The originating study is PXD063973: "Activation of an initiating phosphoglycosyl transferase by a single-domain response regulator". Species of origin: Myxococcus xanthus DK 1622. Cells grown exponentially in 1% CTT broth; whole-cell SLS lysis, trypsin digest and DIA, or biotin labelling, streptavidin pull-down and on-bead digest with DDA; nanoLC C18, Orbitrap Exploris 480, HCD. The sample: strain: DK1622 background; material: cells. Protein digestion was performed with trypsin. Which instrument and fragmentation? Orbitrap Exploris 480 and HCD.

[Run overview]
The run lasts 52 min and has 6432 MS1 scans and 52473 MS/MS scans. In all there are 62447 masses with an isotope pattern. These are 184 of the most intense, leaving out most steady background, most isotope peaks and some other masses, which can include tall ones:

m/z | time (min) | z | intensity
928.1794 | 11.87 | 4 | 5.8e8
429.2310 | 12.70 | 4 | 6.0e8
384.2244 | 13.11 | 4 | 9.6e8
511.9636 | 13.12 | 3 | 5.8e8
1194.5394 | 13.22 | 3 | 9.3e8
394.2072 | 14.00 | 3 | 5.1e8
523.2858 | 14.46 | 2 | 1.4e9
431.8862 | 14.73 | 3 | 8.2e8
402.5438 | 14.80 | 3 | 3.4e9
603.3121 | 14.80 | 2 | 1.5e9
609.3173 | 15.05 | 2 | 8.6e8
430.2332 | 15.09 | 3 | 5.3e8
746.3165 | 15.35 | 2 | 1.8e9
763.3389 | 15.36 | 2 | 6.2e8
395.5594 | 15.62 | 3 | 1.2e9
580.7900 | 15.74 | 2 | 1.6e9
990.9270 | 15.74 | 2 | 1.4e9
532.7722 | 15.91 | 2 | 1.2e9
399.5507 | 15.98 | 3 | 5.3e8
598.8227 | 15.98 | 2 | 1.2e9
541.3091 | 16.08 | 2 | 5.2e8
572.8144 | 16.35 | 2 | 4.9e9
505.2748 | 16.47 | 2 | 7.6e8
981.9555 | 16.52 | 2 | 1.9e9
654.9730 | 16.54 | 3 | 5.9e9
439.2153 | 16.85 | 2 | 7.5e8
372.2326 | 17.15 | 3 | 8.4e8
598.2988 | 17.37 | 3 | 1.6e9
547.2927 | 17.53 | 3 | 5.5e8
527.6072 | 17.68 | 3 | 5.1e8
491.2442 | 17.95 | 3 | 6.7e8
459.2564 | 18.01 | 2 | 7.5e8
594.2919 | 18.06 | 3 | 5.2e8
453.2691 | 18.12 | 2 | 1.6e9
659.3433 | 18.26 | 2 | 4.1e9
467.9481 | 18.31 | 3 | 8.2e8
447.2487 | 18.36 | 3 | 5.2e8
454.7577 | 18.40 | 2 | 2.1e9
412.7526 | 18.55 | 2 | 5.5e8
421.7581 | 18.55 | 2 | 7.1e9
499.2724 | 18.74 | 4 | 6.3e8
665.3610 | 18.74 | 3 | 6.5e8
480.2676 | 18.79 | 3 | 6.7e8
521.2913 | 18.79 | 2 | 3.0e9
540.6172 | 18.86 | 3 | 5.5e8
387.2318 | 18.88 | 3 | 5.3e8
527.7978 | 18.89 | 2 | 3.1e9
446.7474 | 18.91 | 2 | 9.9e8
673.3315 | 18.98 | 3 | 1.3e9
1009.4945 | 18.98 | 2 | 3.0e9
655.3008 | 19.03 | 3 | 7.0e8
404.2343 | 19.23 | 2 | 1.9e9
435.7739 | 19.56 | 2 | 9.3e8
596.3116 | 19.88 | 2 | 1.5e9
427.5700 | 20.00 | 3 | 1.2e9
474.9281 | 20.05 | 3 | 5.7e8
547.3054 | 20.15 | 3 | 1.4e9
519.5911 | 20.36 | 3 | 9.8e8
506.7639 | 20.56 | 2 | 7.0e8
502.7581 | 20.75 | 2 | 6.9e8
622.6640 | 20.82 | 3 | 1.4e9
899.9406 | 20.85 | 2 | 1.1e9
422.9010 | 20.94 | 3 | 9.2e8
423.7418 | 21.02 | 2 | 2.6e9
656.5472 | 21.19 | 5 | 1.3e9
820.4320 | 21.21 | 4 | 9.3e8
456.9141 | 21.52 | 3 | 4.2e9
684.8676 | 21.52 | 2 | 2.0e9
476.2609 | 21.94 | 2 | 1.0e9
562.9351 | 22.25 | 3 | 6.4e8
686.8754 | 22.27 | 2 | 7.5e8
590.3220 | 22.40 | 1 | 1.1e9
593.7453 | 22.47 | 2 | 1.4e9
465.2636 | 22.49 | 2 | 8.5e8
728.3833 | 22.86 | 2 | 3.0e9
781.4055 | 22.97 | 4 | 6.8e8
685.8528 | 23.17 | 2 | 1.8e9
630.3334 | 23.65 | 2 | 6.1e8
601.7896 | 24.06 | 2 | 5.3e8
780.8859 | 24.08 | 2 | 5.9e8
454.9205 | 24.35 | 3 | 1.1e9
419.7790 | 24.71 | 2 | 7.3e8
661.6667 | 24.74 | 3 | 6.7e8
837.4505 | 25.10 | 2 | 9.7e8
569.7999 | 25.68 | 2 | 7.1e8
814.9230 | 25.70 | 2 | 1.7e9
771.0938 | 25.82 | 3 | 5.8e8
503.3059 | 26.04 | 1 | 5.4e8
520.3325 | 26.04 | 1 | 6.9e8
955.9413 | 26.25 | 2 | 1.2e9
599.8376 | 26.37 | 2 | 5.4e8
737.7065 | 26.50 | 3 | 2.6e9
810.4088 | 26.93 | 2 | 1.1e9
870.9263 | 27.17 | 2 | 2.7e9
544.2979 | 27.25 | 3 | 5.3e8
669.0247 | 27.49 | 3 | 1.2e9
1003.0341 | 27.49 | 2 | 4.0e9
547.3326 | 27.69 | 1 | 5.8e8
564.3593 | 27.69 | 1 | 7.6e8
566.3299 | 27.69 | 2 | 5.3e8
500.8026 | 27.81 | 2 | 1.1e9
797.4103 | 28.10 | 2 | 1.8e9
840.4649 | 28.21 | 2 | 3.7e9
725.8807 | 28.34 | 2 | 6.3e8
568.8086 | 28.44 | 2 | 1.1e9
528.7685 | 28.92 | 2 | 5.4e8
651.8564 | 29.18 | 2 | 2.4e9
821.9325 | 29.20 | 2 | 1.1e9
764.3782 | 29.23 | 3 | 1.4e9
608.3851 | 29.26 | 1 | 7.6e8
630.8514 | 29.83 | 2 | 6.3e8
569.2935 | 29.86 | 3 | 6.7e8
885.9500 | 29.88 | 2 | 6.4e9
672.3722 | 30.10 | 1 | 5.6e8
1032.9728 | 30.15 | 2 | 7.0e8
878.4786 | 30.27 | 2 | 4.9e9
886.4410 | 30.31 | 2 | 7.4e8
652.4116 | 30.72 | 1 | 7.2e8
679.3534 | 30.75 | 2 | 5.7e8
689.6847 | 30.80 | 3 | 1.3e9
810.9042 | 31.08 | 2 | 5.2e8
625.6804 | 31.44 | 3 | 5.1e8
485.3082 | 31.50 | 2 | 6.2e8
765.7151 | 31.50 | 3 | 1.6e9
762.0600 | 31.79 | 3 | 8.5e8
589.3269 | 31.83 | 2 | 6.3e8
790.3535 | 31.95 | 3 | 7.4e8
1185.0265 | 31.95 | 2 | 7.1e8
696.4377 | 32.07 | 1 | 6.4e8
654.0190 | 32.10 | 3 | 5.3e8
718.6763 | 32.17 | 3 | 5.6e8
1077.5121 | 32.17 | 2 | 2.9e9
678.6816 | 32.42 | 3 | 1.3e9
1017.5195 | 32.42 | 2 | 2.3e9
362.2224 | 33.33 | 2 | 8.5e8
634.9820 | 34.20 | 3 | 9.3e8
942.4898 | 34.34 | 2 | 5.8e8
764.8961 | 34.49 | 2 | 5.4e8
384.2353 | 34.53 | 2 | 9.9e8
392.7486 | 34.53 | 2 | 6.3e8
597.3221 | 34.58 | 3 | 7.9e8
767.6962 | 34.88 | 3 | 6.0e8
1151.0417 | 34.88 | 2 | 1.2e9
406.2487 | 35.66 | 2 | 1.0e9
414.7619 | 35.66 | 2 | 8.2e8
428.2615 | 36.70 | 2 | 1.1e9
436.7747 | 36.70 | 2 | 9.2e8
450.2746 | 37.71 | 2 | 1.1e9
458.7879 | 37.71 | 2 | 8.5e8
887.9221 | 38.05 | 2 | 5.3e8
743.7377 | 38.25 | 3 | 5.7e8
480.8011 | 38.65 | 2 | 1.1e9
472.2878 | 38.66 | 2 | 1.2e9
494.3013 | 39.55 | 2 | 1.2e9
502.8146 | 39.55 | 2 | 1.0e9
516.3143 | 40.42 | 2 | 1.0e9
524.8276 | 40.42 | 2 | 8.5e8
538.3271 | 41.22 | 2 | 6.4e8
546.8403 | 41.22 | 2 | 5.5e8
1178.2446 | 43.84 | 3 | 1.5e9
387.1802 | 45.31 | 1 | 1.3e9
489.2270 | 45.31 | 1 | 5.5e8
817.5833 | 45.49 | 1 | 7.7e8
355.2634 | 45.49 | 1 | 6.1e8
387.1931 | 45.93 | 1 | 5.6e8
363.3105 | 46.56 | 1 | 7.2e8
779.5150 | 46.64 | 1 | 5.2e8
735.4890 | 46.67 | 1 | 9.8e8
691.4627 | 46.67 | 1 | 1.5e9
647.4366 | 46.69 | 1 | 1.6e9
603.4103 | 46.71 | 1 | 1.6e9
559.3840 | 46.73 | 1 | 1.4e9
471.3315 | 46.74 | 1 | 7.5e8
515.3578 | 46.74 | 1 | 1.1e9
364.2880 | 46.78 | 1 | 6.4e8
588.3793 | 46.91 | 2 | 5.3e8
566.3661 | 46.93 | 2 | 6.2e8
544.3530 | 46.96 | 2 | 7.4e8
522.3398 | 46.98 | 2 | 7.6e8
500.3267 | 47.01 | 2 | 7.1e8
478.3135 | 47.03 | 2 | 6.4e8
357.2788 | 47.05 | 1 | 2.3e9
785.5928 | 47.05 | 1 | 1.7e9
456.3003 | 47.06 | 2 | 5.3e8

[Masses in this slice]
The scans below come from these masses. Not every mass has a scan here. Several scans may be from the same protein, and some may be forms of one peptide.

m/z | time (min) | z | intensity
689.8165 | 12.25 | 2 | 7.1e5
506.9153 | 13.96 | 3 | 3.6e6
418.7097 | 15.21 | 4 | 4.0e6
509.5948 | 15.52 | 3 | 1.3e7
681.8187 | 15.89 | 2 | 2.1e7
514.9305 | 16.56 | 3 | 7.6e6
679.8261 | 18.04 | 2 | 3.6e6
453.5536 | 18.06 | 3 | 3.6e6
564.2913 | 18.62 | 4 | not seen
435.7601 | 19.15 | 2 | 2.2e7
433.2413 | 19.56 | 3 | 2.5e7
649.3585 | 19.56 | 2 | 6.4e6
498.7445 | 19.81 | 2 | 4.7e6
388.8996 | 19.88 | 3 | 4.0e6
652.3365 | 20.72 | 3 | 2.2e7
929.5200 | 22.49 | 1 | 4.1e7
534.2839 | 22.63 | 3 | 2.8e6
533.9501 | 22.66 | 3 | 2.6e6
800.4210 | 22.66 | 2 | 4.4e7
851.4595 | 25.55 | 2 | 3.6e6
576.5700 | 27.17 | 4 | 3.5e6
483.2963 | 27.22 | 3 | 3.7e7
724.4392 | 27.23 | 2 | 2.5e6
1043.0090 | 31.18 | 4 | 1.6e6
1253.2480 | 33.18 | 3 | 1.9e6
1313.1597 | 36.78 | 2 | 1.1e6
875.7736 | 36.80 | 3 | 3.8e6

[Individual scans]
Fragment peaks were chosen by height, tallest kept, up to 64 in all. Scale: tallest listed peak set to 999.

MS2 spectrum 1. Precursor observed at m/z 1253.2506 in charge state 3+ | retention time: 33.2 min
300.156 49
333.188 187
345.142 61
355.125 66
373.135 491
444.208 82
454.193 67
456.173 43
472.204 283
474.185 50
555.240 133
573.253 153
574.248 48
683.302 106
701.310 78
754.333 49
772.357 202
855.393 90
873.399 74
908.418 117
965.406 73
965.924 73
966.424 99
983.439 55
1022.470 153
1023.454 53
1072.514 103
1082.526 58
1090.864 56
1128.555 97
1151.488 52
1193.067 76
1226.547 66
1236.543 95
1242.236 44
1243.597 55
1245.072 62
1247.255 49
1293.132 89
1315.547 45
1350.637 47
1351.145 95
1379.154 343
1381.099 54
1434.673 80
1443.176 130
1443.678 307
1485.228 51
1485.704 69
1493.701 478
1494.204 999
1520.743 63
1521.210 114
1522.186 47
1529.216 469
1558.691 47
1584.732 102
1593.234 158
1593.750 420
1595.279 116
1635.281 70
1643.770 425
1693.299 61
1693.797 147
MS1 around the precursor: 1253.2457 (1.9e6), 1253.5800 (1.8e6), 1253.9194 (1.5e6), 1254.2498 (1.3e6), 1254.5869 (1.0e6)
Candidates, best first:
- DGAEVTQATQGDTVELVLDRTPFYGESGGQMGDTGR, probability 0.90
Protein: Alanine--tRNA ligase (alaS, Q1D084)
Peaks accounted for:
333.188  y3
965.406  y10
1151.488  y12
908.418  y17 2+
965.924  y18 2+
1022.470  y19 2+
1128.555  y21 2+
1193.067  y22 2+
1293.132  y24 2+
1350.637  y25 2+
1379.154  y26 2+
1443.176  y27 2+
1493.701  y28 2+
1529.216  y29 2+
1593.234  y30 2+
1643.770  y31 2+
1693.299  y32 2+
373.135  b4
472.204  b5
573.253  b6
701.310  b7
772.357  b8
873.399  b9
1434.673  y27-NH3 2+
1584.732  y30-NH3 2+
1635.281  y31-NH3 2+
355.125  b4-H2O
454.193  b5-H2O
555.240  b6-H2O
683.302  b7-H2O
754.333  b8-H2O
855.393  b9-H2O
983.439  b10-H2O
345.142  a4
444.208  a5
1247.255  parent-H2O 3+
300.156  int(AEV)
966.424  y18 2+ isotope
1351.145  y25 2+ isotope
1443.678  y27 2+ isotope
1494.204  y28 2+ isotope
1693.797  y32 2+ isotope

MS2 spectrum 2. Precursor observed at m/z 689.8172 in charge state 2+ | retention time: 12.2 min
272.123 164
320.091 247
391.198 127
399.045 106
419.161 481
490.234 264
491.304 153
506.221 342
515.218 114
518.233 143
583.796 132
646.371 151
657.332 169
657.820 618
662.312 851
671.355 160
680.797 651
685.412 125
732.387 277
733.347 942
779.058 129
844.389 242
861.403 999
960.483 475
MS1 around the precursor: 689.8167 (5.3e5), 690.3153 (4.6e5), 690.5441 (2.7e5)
Candidates, best first:
- VGDM(ox)VQAGVDSER, probability 0.99
Protein: Alanine--tRNA ligase (alaS, Q1D084)
Peaks accounted for:
391.198  y3
506.221  y4
662.312  y6
733.347  y7
861.403  y8
960.483  y9
272.123  b3
419.161  b4
518.233  b5
844.389  y8-NH3
490.234  a5
657.820  parent-CH4SO 2+
320.091  int(GDM(ox))

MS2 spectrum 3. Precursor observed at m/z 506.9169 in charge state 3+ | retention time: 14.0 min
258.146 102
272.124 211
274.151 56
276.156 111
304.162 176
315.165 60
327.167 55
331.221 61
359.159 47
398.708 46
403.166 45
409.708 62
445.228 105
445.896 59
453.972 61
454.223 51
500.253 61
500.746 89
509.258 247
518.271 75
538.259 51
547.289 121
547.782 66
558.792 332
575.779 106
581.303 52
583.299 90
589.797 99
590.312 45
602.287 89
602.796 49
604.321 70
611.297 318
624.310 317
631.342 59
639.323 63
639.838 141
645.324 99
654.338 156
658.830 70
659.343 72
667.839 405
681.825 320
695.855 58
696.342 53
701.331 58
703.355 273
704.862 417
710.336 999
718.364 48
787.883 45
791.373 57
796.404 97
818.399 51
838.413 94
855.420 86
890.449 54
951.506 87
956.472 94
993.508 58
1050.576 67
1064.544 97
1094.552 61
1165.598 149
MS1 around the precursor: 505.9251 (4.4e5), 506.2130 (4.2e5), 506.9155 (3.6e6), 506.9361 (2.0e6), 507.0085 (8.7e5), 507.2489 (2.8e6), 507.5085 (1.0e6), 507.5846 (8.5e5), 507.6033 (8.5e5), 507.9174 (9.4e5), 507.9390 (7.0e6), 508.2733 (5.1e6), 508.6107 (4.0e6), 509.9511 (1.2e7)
Candidates, best first:
- VGDMVQAGVDSERR, probability 0.99
Protein: Alanine--tRNA ligase (alaS, Q1D084)
Peaks accounted for:
331.221  y2
547.289  y4
274.151  y4 2+
409.708  y7 2+
445.228  y8 2+
509.258  y9 2+
558.792  y10 2+
624.310  y11 2+
681.825  y12 2+
710.336  y13 2+
272.124  b3
403.166  b4
701.331  b7
500.253  y9-H2O 2+
500.746  y9-NH3 2+
359.159  int(GVDS)

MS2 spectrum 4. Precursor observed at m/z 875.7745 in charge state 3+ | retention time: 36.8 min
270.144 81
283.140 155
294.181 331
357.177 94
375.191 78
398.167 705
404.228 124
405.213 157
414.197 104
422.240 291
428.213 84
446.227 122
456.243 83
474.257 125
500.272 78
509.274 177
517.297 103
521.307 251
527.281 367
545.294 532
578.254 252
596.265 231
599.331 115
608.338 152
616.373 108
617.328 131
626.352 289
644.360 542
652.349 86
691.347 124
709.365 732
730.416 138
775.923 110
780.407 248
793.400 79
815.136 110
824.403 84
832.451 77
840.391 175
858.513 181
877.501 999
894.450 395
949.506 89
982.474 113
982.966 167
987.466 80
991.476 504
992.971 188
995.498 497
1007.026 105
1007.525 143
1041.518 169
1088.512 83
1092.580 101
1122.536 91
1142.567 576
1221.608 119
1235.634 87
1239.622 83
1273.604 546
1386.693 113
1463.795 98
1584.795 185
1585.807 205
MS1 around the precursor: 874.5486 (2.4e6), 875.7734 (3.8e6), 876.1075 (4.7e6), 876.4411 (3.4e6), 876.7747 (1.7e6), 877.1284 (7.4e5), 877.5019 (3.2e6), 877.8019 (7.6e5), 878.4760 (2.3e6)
Candidates, best first:
- VASSSLVPANDPTLMFTNAGMVQFK, probability 0.99
Protein: Alanine--tRNA ligase (alaS, Q1D084)
Peaks accounted for:
294.181  y2
422.240  y3
521.307  y4
652.349  y5
709.365  y6
780.407  y7
894.450  y8
995.498  y9
1142.567  y10
1273.604  y11
1386.693  y12
1584.795  y14
991.476  y18 2+
545.294  b6
644.360  b7
1041.518  b11
1239.622  b13
404.228  y3-H2O
405.213  y3-NH3
982.474  y18-H2O 2+
982.966  y18-NH3 2+
414.197  b5-H2O
527.281  b6-H2O
626.352  b7-H2O
1221.608  b13-H2O
517.297  a6
283.140  int(PAN)
375.191  int(SSSL)
398.167  int(PAND)
596.265  int(PANDPT)
691.347  int(PTLMFT)
1585.807  y14 isotope

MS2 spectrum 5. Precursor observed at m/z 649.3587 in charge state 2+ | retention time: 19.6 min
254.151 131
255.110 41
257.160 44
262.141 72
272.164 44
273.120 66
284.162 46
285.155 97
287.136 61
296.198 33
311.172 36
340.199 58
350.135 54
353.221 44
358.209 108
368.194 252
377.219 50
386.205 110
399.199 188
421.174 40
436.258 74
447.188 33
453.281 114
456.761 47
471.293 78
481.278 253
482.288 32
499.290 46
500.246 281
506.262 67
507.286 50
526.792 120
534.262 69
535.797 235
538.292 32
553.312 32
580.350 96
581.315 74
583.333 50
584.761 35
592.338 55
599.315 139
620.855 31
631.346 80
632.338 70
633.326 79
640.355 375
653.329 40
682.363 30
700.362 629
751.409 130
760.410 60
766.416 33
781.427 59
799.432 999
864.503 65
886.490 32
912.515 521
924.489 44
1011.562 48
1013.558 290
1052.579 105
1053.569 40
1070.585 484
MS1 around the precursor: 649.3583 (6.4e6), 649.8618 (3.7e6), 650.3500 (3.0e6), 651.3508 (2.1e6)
Candidates, best first:
- GGIGTIVTVTHDK, probability 0.99
Protein: NADPH-dependent 7-cyano-7-deazaguanine reductase (queF, Q1CYT2)
Peaks accounted for:
262.141  y2
399.199  y3
500.246  y4
599.315  y5
700.362  y6
799.432  y7
912.515  y8
456.761  y8 2+
1013.558  y9
507.286  y9 2+
1070.585  y10
535.797  y10 2+
592.338  y11 2+
620.855  y12 2+
285.155  b4
386.205  b5
499.290  b6
781.427  y7-H2O
1052.579  y10-H2O
1053.569  y10-NH3
526.792  y10-H2O 2+
583.333  y11-H2O 2+
368.194  b5-H2O
481.278  b6-H2O
580.350  b7-H2O
257.160  a4
358.209  a5
471.293  a6
640.355  parent-H2O 2+

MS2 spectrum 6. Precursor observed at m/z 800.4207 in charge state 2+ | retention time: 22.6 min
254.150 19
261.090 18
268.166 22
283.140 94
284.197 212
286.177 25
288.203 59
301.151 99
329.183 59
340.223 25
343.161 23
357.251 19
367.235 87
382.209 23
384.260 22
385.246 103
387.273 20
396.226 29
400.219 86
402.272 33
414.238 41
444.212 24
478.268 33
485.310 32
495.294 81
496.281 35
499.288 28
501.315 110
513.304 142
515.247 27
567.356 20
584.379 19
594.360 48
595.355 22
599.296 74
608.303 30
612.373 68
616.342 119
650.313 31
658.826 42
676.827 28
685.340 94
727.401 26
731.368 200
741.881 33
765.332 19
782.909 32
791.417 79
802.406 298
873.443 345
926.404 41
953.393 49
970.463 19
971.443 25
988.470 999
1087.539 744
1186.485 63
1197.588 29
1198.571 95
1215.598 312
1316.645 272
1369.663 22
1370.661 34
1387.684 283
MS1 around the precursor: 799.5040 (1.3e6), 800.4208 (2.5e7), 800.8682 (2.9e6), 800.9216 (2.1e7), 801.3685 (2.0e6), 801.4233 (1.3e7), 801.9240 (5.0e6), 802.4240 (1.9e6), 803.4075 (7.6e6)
Candidates, best first:
- VLATQVDAADDNVLR, probability 0.99
Protein: Alanine--tRNA ligase (alaS, Q1D084)
Peaks accounted for:
288.203  y2
387.273  y3
501.315  y4
616.342  y5
731.368  y6
802.406  y7
873.443  y8
988.470  y9
1087.539  y10
1215.598  y11
608.303  y11 2+
1316.645  y12
658.826  y12 2+
1387.684  y13
284.197  b3
385.246  b4
513.304  b5
612.373  b6
727.401  b7
970.463  y9-H2O
971.443  y9-NH3
1197.588  y11-H2O
1198.571  y11-NH3
599.296  y11-H2O 2+
650.313  y12-NH3 2+
1369.663  y13-H2O
1370.661  y13-NH3
685.340  y13-H2O 2+
741.881  y14-H2O 2+
367.235  b4-H2O
495.294  b5-H2O
496.281  b5-NH3
594.360  b6-H2O
357.251  a4
485.310  a5
584.379  a6
791.417  parent-H2O 2+
268.166  int(LAT-H2O)
283.140  int(ATQ-H2O)
286.177  int(LAT)
301.151  int(ATQ)
329.183  int(TQV)
343.161  int(QVD)
400.219  int(ATQV)
414.238  int(LATQ)
444.212  int(TQVD)

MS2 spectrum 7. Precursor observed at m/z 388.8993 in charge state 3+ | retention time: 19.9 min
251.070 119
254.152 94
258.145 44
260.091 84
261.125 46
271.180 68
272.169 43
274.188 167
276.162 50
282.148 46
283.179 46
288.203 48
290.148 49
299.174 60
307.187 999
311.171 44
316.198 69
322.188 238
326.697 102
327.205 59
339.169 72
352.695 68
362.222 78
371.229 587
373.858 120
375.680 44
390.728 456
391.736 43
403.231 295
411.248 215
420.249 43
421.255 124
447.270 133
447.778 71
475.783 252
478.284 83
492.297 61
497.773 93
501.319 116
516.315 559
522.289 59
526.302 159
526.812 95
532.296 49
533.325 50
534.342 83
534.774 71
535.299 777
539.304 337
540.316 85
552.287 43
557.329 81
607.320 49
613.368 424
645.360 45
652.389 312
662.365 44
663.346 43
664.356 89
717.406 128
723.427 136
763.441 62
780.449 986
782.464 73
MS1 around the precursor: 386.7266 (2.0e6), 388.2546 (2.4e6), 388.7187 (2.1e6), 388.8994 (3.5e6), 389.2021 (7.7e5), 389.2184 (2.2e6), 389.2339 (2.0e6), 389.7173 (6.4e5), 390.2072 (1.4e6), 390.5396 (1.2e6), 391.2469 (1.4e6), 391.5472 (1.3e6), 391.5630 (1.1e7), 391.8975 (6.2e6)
Candidates, best first:
- LTGIGALQHVR, probability 0.99
Protein: Alanine--tRNA ligase (alaS, Q1D084)
Peaks accounted for:
274.188  y2
411.248  y3
539.304  y4
652.389  y5
326.697  y5 2+
723.427  y6
780.449  y7
390.728  y7 2+
447.270  y8 2+
475.783  y9 2+
526.302  y10 2+
254.152  b3-H2O

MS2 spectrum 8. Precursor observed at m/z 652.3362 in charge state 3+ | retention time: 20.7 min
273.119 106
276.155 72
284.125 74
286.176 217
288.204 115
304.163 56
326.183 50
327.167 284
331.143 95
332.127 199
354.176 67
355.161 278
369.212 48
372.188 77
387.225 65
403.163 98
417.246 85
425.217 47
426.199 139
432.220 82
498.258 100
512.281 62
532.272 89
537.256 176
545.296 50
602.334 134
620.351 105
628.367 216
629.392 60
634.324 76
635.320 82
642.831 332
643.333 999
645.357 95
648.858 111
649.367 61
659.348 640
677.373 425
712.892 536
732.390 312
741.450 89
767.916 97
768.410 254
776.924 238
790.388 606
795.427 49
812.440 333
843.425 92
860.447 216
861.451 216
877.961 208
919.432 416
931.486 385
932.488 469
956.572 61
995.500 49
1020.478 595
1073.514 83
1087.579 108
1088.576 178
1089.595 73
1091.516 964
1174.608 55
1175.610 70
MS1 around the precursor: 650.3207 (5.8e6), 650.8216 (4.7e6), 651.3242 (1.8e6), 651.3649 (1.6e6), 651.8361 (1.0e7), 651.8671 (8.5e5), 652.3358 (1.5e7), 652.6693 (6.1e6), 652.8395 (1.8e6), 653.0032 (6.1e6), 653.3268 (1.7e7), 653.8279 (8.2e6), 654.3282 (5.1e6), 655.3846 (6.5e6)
Candidates, best first:
- AEMAQAGGPDASKLPAALEK, probability 0.99
Protein: Alanine--tRNA ligase (alaS, Q1D084)
Peaks accounted for:
276.155  y2
628.367  y6
741.450  y7
956.572  y9
620.351  y12 2+
648.858  y13 2+
677.373  y14 2+
712.892  y15 2+
776.924  y16 2+
812.440  y17 2+
877.961  y18 2+
332.127  b3
403.163  b4
767.916  y16-H2O 2+
768.410  y16-NH3 2+
284.125  int(PDA)
331.143  int(MAQ)
Apparently also in the isolation window: QSGVAQSIDELR (2+), giving b3 273.119, y2 288.204, b4 372.188, y3 417.246, y4 532.272, y5 645.357, y6 732.390, y7 860.447, y8 931.486, y10 1087.579, y11 1174.608

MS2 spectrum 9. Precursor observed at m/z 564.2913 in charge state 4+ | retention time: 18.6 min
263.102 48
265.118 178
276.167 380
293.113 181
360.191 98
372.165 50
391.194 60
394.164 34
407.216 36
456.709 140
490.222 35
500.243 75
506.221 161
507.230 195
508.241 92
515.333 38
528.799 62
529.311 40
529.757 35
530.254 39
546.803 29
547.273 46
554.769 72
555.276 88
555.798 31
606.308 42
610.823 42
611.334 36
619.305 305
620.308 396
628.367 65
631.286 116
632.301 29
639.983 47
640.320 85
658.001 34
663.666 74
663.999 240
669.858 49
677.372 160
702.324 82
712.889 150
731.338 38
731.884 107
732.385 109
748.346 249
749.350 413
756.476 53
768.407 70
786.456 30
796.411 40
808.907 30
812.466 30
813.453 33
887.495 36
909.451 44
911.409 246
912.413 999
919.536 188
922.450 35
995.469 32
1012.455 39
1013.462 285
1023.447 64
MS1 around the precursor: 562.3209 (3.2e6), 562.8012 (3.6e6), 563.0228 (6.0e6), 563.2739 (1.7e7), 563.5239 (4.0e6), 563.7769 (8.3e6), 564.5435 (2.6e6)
Relative to scan 8, this peptide measures about 299.15 Da heavier. The peaks in common include that scan's y6, y14 2+ and y15 2+. Moved by the same mass: that scan's b3 to 631.286 (b7 here), b4 to 702.324 (b8 here).
Candidates, best first:
- GGGKAEMAQAGGPDASKLPAALEK, probability 0.90
Protein: Alanine--tRNA ligase (alaS, Q1D084)
Peaks accounted for:
628.367  y6
677.372  y14 2+
712.889  y15 2+
500.243  b6
631.286  b7
702.324  b8
508.241  b12 2+
611.334  y6-NH3
768.407  y16-NH3 2+
748.346  b17-H2O 2+
Apparently also in the isolation window: LTYELDDTR (2+), giving y2 276.167, y3 391.194, y4 506.221, y5 619.305, y7 911.409, y8 1012.455

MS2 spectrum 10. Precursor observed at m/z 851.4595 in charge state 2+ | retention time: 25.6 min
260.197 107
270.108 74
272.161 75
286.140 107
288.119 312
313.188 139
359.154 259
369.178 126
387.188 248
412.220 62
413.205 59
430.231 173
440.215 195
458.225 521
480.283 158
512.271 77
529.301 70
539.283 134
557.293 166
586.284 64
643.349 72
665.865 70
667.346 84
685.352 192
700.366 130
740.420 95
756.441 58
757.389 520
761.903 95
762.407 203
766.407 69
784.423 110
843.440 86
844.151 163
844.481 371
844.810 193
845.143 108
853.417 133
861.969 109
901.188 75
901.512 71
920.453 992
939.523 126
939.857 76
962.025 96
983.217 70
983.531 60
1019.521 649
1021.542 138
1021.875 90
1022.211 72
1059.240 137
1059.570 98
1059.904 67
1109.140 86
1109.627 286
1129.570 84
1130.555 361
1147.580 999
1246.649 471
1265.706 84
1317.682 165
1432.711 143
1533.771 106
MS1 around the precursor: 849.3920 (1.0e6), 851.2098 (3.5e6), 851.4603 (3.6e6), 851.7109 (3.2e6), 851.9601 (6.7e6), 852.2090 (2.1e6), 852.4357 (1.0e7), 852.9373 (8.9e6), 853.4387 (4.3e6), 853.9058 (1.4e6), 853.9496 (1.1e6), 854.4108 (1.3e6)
Candidates, best first: no confident match

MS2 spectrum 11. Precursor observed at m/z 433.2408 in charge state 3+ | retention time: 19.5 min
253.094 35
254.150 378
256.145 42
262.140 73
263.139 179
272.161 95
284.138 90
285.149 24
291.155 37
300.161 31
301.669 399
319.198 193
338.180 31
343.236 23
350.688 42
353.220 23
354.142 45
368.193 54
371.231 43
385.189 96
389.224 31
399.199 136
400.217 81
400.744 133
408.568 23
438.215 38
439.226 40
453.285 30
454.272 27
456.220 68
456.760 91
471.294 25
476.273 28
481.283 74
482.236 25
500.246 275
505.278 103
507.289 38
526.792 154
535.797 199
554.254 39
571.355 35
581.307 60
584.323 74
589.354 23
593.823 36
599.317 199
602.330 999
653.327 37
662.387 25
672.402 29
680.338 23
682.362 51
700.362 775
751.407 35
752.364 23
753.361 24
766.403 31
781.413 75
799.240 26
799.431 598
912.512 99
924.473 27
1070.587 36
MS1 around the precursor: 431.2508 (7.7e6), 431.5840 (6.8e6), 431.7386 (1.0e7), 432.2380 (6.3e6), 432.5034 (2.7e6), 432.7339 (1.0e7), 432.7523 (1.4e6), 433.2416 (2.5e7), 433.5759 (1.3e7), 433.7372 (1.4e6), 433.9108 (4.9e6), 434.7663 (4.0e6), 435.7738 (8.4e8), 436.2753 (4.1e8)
Same neutral mass as scan 5, at another charge and at about the same time. The peaks in common include scan 5's y5, y6, y7, y8, y8 2+, y9 2+, y10 and y10 2+.
Candidates, best first:
- GGIGTIVTVTHDK, probability 0.99
Protein: NADPH-dependent 7-cyano-7-deazaguanine reductase (queF, Q1CYT2)
Peaks accounted for:
262.140  y2
399.199  y3
500.246  y4
599.317  y5
300.161  y5 2+
700.362  y6
350.688  y6 2+
799.431  y7
400.217  y7 2+
912.512  y8
456.760  y8 2+
507.289  y9 2+
1070.587  y10
535.797  y10 2+
482.236  y4-H2O
581.307  y5-H2O
291.155  y5-H2O 2+
682.362  y6-H2O
781.413  y7-H2O
526.792  y10-H2O 2+
368.193  b5-H2O
481.283  b6-H2O
253.094  int(HD)
254.150  int(IGT-H2O)
272.161  int(IGT)
338.180  int(VTH)
354.142  int(THD)
371.231  int(GTIV)

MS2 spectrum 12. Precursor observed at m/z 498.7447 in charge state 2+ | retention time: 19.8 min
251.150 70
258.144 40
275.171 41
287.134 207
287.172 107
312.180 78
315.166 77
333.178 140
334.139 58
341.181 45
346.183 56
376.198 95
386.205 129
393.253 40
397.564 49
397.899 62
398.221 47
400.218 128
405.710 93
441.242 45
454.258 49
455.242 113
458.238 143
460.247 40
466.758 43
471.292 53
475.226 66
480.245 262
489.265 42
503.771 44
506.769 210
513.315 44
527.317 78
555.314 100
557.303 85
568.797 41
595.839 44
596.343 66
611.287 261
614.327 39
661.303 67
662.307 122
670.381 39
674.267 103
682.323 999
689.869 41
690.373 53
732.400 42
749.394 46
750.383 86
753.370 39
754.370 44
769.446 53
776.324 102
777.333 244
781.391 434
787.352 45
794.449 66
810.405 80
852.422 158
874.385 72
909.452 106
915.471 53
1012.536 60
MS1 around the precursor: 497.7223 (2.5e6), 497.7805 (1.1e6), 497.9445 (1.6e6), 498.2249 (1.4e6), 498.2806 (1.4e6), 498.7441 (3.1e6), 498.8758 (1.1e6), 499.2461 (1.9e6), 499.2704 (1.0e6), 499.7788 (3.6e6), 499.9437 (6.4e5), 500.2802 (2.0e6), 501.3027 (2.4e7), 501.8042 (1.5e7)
Candidates, best first:
- SGAVAMFGEK, probability 0.99
Protein: Alanine--tRNA ligase (alaS, Q1D084)
Peaks accounted for:
333.178  y3
480.245  y4
611.287  y5
682.323  y6
781.391  y7
852.422  y8
909.452  y9
315.166  b4
386.205  b5
258.144  y2-H2O
287.172  a4
Apparently also in the isolation window: AFDWEGNR (2+), giving b3 334.139, y3 346.183, y4 475.226, y5 661.303

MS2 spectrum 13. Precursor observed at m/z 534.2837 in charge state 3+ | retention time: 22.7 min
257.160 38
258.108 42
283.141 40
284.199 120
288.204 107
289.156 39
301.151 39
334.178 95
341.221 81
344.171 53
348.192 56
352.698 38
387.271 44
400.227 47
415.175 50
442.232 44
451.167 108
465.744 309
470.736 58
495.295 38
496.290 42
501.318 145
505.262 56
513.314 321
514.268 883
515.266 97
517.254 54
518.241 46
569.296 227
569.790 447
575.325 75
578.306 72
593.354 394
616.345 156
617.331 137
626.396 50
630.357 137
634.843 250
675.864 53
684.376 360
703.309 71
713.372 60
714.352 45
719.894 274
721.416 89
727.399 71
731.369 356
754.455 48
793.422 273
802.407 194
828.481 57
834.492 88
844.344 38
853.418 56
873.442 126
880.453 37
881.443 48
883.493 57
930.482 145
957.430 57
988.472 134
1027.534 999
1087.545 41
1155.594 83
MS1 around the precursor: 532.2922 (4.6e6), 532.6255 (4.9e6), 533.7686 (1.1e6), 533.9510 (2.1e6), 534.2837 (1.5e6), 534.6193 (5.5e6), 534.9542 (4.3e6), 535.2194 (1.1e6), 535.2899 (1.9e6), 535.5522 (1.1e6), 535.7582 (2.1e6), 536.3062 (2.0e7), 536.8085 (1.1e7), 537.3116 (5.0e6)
Candidates, best first:
- VLATQVDAADDNVLR as its M+1 isotope, probability 0.99
Protein: Alanine--tRNA ligase (alaS, Q1D084)
Peaks accounted for:
288.204  y2
387.271  y3
501.318  y4
616.345  y5
731.369  y6
802.407  y7
873.442  y8
988.472  y9
1087.545  y10
284.199  b3
727.399  b7
713.372  y6-H2O
714.352  y6-NH3
495.295  b5-H2O

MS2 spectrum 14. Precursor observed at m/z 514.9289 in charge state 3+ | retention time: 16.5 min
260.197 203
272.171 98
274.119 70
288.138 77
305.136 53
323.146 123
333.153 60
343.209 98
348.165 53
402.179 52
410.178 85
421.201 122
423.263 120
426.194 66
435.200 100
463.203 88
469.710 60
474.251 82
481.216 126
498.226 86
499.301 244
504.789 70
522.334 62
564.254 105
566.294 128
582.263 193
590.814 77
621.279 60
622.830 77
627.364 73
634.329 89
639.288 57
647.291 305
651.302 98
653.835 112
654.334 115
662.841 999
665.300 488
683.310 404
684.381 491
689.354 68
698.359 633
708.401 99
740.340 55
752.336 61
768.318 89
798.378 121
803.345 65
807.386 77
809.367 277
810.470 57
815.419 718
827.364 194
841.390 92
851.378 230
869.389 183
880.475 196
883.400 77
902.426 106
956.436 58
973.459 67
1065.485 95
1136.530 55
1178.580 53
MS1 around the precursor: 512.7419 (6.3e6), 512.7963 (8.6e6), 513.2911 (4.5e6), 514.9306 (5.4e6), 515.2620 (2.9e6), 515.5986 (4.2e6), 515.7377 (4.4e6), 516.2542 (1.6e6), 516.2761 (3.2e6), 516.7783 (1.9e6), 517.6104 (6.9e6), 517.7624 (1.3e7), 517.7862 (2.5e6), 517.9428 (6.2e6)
Candidates, best first:
- FAGSGDKATGEVYLK, probability 0.99
Protein: Alanine--tRNA ligase (alaS, Q1D084)
Peaks accounted for:
260.197  y2
423.263  y3
522.334  y4
708.401  y6
880.475  y8
504.789  y9 2+
590.814  y11 2+
634.329  y12 2+
662.841  y13 2+
698.359  y14 2+
653.835  y13-H2O 2+
654.334  y13-NH3 2+
689.354  y14-H2O 2+
402.179  b5-H2O
Apparently also in the isolation window: TLMGQGVAPR (2+), giving y2 272.171, y3 343.209, y5 499.301, y7 684.381, y8 815.419

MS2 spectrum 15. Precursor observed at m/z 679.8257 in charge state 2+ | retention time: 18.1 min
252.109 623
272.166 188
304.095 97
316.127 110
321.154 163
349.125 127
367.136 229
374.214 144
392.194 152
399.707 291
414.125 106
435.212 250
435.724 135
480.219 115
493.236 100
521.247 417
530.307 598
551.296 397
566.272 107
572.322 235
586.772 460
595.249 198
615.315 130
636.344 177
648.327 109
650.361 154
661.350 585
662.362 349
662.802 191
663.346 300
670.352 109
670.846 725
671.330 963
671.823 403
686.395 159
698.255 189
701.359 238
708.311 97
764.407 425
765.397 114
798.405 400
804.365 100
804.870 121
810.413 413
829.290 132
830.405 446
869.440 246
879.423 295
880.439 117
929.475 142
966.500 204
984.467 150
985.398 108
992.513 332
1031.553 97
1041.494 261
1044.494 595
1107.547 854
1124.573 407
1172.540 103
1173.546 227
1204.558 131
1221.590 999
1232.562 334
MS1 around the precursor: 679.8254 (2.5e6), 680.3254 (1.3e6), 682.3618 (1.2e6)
Candidates, best first:
- HNDLDNVGFTAR, probability 0.99
Protein: Alanine--tRNA ligase (alaS, Q1D084)
Peaks accounted for:
551.296  y5
650.361  y6
764.407  y7
879.423  y8
992.513  y9
1107.547  y10
1221.590  y11
252.109  b2
367.136  b3
480.219  b4
595.249  b5
1204.558  y11-NH3
349.125  b3-H2O

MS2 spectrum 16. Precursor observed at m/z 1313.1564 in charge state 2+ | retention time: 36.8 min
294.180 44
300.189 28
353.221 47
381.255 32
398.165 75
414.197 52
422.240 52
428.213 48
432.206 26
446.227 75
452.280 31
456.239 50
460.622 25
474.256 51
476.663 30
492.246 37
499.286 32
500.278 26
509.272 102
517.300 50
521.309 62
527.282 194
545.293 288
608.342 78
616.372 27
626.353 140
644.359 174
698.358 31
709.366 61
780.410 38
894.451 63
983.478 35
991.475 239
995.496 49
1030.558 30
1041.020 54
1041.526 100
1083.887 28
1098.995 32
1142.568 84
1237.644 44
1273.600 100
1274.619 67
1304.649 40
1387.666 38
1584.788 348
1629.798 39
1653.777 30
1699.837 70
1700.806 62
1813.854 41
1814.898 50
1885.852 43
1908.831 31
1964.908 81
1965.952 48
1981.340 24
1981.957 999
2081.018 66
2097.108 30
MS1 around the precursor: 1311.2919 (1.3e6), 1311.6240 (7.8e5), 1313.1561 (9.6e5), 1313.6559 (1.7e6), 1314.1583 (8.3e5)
Same neutral mass as scan 4, in a different charge state and at about the same time. Shared peaks include that scan's y6, y7, y8, y9, y10, y11, y14 and y18 2+.
Candidates, best first:
- VASSSLVPANDPTLMFTNAGMVQFK, probability 0.99
Protein: Alanine--tRNA ligase (alaS, Q1D084)
Peaks accounted for:
294.180  y2
422.240  y3
521.309  y4
709.366  y6
780.410  y7
894.451  y8
995.496  y9
1142.568  y10
1273.600  y11
1584.788  y14
1699.837  y15
1813.854  y16
1981.957  y18
991.475  y18 2+
2081.018  y19
1041.020  y19 2+
432.206  b5
545.293  b6
644.359  b7
1041.526  b11
1964.908  y18-NH3
414.197  b5-H2O
527.282  b6-H2O
626.353  b7-H2O
517.300  a6
1304.649  parent-NH3 2+
300.189  int(SLV)
398.165  int(PAND)

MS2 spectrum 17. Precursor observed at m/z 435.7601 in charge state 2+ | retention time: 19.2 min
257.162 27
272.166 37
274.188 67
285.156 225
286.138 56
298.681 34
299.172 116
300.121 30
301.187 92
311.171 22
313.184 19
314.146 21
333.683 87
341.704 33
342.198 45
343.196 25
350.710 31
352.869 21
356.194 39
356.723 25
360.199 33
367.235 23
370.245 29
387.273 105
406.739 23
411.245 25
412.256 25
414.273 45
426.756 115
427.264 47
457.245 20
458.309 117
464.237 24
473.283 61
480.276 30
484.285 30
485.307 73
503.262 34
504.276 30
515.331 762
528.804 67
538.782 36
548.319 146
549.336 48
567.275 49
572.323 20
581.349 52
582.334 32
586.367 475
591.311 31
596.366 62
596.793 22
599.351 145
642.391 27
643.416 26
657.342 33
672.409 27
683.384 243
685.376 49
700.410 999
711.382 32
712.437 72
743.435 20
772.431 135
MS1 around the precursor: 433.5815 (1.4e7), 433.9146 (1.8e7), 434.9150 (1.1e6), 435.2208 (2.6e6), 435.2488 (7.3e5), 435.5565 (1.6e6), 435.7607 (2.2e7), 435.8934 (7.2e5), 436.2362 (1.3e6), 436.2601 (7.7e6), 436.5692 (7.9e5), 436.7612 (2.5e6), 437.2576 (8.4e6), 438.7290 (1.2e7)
Candidates, best first:
- GINAGALVR, probability 0.95
Protein: Alanine--tRNA ligase (alaS, Q1D084)
Peaks accounted for:
274.188  y2
387.273  y3
458.309  y4
515.331  y5
586.367  y6
700.410  y7
350.710  y7 2+
285.156  b3
356.194  b4
370.245  y3-NH3
683.384  y7-NH3
342.198  y7-NH3 2+
257.162  a3
426.756  parent-H2O 2+
299.172  int(INA)
314.146  int(NAGA)

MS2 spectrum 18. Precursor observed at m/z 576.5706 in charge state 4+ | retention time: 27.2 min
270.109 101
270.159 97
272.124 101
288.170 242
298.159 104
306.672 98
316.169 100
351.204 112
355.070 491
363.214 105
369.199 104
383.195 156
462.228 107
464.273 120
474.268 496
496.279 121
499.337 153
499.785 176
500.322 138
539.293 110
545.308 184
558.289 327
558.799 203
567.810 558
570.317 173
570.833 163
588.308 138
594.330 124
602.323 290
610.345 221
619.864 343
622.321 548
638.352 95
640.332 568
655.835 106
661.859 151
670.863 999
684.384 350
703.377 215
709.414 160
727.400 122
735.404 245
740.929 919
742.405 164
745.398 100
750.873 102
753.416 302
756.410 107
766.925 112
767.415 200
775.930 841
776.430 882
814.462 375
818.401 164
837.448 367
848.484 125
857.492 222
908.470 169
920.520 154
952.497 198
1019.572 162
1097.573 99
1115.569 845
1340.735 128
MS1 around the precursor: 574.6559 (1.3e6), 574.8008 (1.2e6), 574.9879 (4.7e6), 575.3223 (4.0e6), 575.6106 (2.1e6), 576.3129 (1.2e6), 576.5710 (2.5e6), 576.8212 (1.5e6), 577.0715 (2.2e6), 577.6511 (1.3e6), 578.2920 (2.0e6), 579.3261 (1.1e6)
Candidates, best first:
- EKDGPLIPLPKPSIDTGAGLER, probability 0.90
Protein: Alanine--tRNA ligase (alaS, Q1D084)
Peaks accounted for:
474.268  y4
545.308  y5
602.323  y6
703.377  y7
818.401  y8
1115.569  y11
558.289  y11 2+
1340.735  y13
670.863  y13 2+
727.400  y14 2+
775.930  y15 2+
640.332  b6
753.416  b7
1097.573  y11-H2O
661.859  y13-H2O 2+
766.925  y15-H2O 2+
767.415  y15-NH3 2+
622.321  b6-H2O
735.404  b7-H2O
270.109  int(DGP)
383.195  int(DGPL)
638.352  int(PKPSID)
776.430  y15 2+ isotope
Apparently also in the isolation window: LVTLHAGDIVVGALGHR (3+), giving y3 369.199, y6 610.345, y7 709.414, b9 920.520

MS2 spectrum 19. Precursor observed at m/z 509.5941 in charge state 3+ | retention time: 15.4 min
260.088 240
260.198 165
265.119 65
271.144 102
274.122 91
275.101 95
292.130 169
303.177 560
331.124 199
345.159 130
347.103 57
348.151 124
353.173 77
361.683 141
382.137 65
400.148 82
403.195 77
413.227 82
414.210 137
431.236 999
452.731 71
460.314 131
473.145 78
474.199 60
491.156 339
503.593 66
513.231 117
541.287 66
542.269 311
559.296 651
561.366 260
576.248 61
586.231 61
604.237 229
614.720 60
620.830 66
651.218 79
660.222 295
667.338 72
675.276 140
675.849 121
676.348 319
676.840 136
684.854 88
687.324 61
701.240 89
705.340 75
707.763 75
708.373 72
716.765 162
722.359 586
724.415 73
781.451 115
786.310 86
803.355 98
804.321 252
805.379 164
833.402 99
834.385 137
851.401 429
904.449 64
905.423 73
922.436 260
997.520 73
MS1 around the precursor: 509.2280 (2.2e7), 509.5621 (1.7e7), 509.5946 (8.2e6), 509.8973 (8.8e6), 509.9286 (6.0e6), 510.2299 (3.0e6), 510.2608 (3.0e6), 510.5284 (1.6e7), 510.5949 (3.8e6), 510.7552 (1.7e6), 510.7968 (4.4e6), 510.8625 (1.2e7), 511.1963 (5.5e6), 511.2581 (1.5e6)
Candidates, best first:
- GTQDKDTGYTTVLK, probability 0.99
Protein: Transcriptional regulator (MXAN_4242, Q1D4K6)
Peaks accounted for:
260.198  y2
460.314  y4
561.366  y5
724.415  y6
781.451  y7
997.520  y9
620.830  y11 2+
684.854  y12 2+
803.355  b8
675.849  y12-H2O 2+
676.348  y12-NH3 2+
513.231  b5-NH3
576.248  b11-NH3 2+
503.593  parent-H2O 3+
Apparently also in the isolation window: SGDAC(cam)IAEYQQAGR (3+), giving b3 260.088, y3 303.177, b4 331.124, y4 431.236, b5 491.156, y5 559.296, b6 604.237, b7 675.276, y6 722.359, b8 804.321, y7 851.401, y8 922.436

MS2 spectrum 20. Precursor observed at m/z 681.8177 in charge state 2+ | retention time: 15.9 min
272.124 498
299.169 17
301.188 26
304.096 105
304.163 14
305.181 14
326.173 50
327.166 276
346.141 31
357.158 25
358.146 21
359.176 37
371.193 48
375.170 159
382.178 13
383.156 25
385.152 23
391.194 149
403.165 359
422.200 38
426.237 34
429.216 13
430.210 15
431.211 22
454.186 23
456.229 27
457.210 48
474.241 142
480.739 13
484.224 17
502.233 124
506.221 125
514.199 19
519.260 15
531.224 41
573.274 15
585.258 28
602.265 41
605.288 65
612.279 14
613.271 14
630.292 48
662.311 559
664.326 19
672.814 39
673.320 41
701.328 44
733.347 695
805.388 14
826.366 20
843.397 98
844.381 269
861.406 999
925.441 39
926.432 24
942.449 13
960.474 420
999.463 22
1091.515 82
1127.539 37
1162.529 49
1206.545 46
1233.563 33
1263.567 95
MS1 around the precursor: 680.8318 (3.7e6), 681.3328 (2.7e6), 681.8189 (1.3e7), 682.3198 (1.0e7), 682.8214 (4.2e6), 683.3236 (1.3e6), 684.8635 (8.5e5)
Against scan 2, the neutral mass is about 16.00 Da lighter. The peaks in common include scan 2's b3, y3, y4, y6, y7, y8 and y9. Moved by the same mass: scan 2's b4 to 403.165, b5 to 502.233.
Candidates, best first:
- VGDMVQAGVDSER, probability 0.99
Protein: Alanine--tRNA ligase (alaS, Q1D084)
Peaks accounted for:
304.163  y2
391.194  y3
506.221  y4
605.288  y5
662.311  y6
733.347  y7
861.406  y8
431.211  y8 2+
960.474  y9
480.739  y9 2+
1091.515  y10
1206.545  y11
1263.567  y12
272.124  b3
403.165  b4
502.233  b5
630.292  b6
701.328  b7
843.397  y8-H2O
844.381  y8-NH3
422.200  y8-H2O 2+
385.152  b4-H2O
484.224  b5-H2O
612.279  b6-H2O
613.271  b6-NH3
375.170  a4
474.241  a5
672.814  parent-H2O 2+
299.169  int(VQA)
304.096  int(GDM)
346.141  int(DMV)
359.176  int(MVQ)
430.210  int(MVQA)
673.320  parent-H2O 2+ isotope

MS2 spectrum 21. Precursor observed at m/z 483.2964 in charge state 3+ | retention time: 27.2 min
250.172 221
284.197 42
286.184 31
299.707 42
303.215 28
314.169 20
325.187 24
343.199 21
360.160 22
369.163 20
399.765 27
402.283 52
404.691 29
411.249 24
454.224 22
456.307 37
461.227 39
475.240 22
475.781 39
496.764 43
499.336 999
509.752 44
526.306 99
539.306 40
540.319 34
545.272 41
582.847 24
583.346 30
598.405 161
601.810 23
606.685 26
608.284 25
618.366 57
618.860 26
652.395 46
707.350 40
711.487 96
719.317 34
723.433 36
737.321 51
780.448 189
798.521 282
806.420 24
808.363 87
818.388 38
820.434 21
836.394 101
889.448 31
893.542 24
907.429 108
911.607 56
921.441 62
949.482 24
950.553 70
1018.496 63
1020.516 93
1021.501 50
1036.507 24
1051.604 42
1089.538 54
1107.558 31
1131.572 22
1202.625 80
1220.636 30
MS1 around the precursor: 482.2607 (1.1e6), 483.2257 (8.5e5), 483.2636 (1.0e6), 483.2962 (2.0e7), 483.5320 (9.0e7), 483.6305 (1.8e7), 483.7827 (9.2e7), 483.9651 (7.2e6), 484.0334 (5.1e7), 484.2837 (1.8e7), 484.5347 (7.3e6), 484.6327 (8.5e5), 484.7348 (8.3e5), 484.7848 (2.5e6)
Relative to scan 7, the neutral mass is about 283.19 Da heavier. Recurring here: that scan's y3, y4, y5, y6, y7, y9 2+ and y10 2+.
Candidates, best first:
- IVALTGIGALQHVR, probability 0.99
Protein: Alanine--tRNA ligase (alaS, Q1D084)
Peaks accounted for:
411.249  y3
539.306  y4
652.395  y5
723.433  y6
780.448  y7
893.542  y8
950.553  y9
475.781  y9 2+
1051.604  y10
526.306  y10 2+
582.847  y11 2+
618.366  y12 2+
284.197  b3
583.346  y11 2+ isotope
Apparently also in the isolation window: LAEAGHQVDVLSLVPVKR (4+), giving y2 303.215, b3 314.169, y3 402.283, y4 499.336, y5 598.405, b7 707.350, y6 711.487, y7 798.521, b8 806.420, y8 911.607, b9 921.441, b10 1020.516, b12 1220.636

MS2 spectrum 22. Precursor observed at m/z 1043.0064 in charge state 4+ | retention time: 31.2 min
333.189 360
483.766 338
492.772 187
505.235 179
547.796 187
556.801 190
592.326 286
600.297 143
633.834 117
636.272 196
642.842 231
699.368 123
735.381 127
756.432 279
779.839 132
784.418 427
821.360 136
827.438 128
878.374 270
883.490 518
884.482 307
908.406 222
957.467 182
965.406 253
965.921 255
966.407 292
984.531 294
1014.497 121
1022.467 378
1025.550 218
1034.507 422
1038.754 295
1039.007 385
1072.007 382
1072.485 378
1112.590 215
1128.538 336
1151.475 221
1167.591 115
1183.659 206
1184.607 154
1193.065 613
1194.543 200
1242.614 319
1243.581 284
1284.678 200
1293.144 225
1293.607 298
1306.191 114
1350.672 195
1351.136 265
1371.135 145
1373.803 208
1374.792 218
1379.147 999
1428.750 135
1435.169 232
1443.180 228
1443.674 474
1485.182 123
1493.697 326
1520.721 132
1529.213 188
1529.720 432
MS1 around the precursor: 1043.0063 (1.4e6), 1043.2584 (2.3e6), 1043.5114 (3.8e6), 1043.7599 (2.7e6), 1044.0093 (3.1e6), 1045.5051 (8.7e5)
Against scan 1, this peptide measures about 411.27 Da heavier. Shared peaks include that scan's y19 2+, y21 2+, y22 2+, y24 2+, y26 2+, y27 2+, y28 2+ and y29 2+. Shifted by that mass: scan 1's b4 to 784.418 (b8 here), b5 to 883.490 (b9 here), b6 to 984.531 (b10 here), b7 to 1112.590 (b11 here), b9 to 1284.678 (b13 here).
Candidates, best first:
- AIVKDGAEVTQATQGDTVELVLDRTPFYGESGGQMGDTGR, probability 0.99
Protein: Alanine--tRNA ligase (alaS, Q1D084)
Peaks accounted for:
333.189  y3
505.235  y5
636.272  y6
821.360  y8
878.374  y9
965.406  y10
1151.475  y12
779.839  y15 2+
908.406  y17 2+
965.921  y18 2+
1022.467  y19 2+
1072.007  y20 2+
1128.538  y21 2+
1193.065  y22 2+
1242.614  y23 2+
1293.144  y24 2+
1379.147  y26 2+
1443.180  y27 2+
1493.697  y28 2+
1529.213  y29 2+
784.418  b8
883.490  b9
984.531  b10
492.772  b10 2+
1112.590  b11
556.801  b11 2+
592.326  b12 2+
1284.678  b13
642.842  b13 2+
735.381  b15 2+
957.467  b19 2+
1306.191  b25 2+
1485.182  y28-NH3 2+
1520.721  y29-NH3 2+
483.766  b10-H2O 2+
547.796  b11-H2O 2+
633.834  b13-H2O 2+
1038.754  parent-NH3 4+
966.407  y10 isotope
1039.007  parent-NH3 4+ isotope
1443.674  y27 2+ isotope
1529.720  y29 2+ isotope

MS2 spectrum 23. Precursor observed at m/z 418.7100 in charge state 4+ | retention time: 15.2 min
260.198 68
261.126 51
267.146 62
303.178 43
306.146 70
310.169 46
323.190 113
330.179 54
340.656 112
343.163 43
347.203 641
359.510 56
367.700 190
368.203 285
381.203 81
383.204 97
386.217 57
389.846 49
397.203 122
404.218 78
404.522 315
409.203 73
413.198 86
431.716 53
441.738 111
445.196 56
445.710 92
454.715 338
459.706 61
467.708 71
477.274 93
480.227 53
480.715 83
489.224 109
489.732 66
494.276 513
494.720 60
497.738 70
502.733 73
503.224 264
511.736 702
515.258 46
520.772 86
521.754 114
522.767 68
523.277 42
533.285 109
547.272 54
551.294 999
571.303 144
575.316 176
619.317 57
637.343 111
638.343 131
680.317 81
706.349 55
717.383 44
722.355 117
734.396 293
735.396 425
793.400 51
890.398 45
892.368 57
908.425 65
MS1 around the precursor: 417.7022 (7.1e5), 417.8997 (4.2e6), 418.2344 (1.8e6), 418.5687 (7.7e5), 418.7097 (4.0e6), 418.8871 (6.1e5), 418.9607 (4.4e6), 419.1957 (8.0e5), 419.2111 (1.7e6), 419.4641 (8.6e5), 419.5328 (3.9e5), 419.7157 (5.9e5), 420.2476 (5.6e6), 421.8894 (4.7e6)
Relative to scan 15, the neutral mass is about 313.17 Da heavier. The peaks in common include scan 15's y5. Shifted by that mass: scan 15's b3 to 680.317 (b7 here), b4 to 793.400 (b8 here), b5 to 908.425 (b9 here).
Candidates, best first:
- AGGKHNDLDNVGFTAR, probability 0.99
Protein: Alanine--tRNA ligase (alaS, Q1D084)
Peaks accounted for:
347.203  y3
494.276  y4
551.294  y5
515.258  y14 3+
680.317  b7
340.656  b7 2+
793.400  b8
397.203  b8 2+
908.425  b9
454.715  b9 2+
511.736  b10 2+
330.179  y3-NH3
533.285  y5-H2O
267.146  y5-H2O 2+
547.272  b6-H2O
890.398  b9-H2O
445.710  b9-H2O 2+
502.733  b10-H2O 2+
503.224  b10-NH3 2+
306.146  int(GFT)
343.163  int(NDL)

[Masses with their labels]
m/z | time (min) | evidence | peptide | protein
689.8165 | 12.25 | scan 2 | VGDM(ox)VQAGVDSER | alaS
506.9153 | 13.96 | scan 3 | VGDMVQAGVDSERR | alaS
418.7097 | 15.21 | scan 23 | AGGKHNDLDNVGFTAR | alaS
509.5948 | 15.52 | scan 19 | GTQDKDTGYTTVLK | Transcriptional regulator (Q1D4K6)
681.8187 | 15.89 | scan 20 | VGDMVQAGVDSER | alaS
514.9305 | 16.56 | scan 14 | FAGSGDKATGEVYLK | alaS
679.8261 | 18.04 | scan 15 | HNDLDNVGFTAR | alaS
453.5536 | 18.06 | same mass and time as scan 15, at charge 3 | HNDLDNVGFTAR | alaS
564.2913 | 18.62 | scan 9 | GGGKAEMAQAGGPDASKLPAALEK | alaS
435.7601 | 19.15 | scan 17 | GINAGALVR | alaS
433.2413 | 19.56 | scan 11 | GGIGTIVTVTHDK | queF
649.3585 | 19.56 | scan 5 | GGIGTIVTVTHDK | queF
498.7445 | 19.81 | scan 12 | SGAVAMFGEK | alaS
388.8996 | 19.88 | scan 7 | LTGIGALQHVR | alaS
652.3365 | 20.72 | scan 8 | AEMAQAGGPDASKLPAALEK | alaS
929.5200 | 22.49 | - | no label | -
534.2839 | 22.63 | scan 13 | VLATQVDAADDNVLR as its M+1 isotope | alaS
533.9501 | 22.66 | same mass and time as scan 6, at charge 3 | VLATQVDAADDNVLR | alaS
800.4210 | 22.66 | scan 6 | VLATQVDAADDNVLR | alaS
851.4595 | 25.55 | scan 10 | no label | -
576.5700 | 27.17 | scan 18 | EKDGPLIPLPKPSIDTGAGLER | alaS
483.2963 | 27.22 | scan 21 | IVALTGIGALQHVR | alaS
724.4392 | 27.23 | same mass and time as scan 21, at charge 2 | IVALTGIGALQHVR | alaS
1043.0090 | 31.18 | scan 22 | AIVKDGAEVTQATQGDTVELVLDRTPFYGESGGQMGDTGR | alaS
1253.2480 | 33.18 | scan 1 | DGAEVTQATQGDTVELVLDRTPFYGESGGQMGDTGR | alaS
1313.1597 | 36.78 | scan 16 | VASSSLVPANDPTLMFTNAGMVQFK | alaS
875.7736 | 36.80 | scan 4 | VASSSLVPANDPTLMFTNAGMVQFK | alaS

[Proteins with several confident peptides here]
- Scans 1, 2, 3, 4, 6, 7, 8, 9, 12, 13, 14, 15, 16, 17, 18, 20, 21, 22 and 23: 16 peptides of Alanine--tRNA ligase (alaS, Q1D084). These scans cover residues 26-50, 73-88, 227-248, 449-463, 489-528, 564-577, 659-668, 715-728, 793-807, 846-854 and 864-887 of its 898 residues.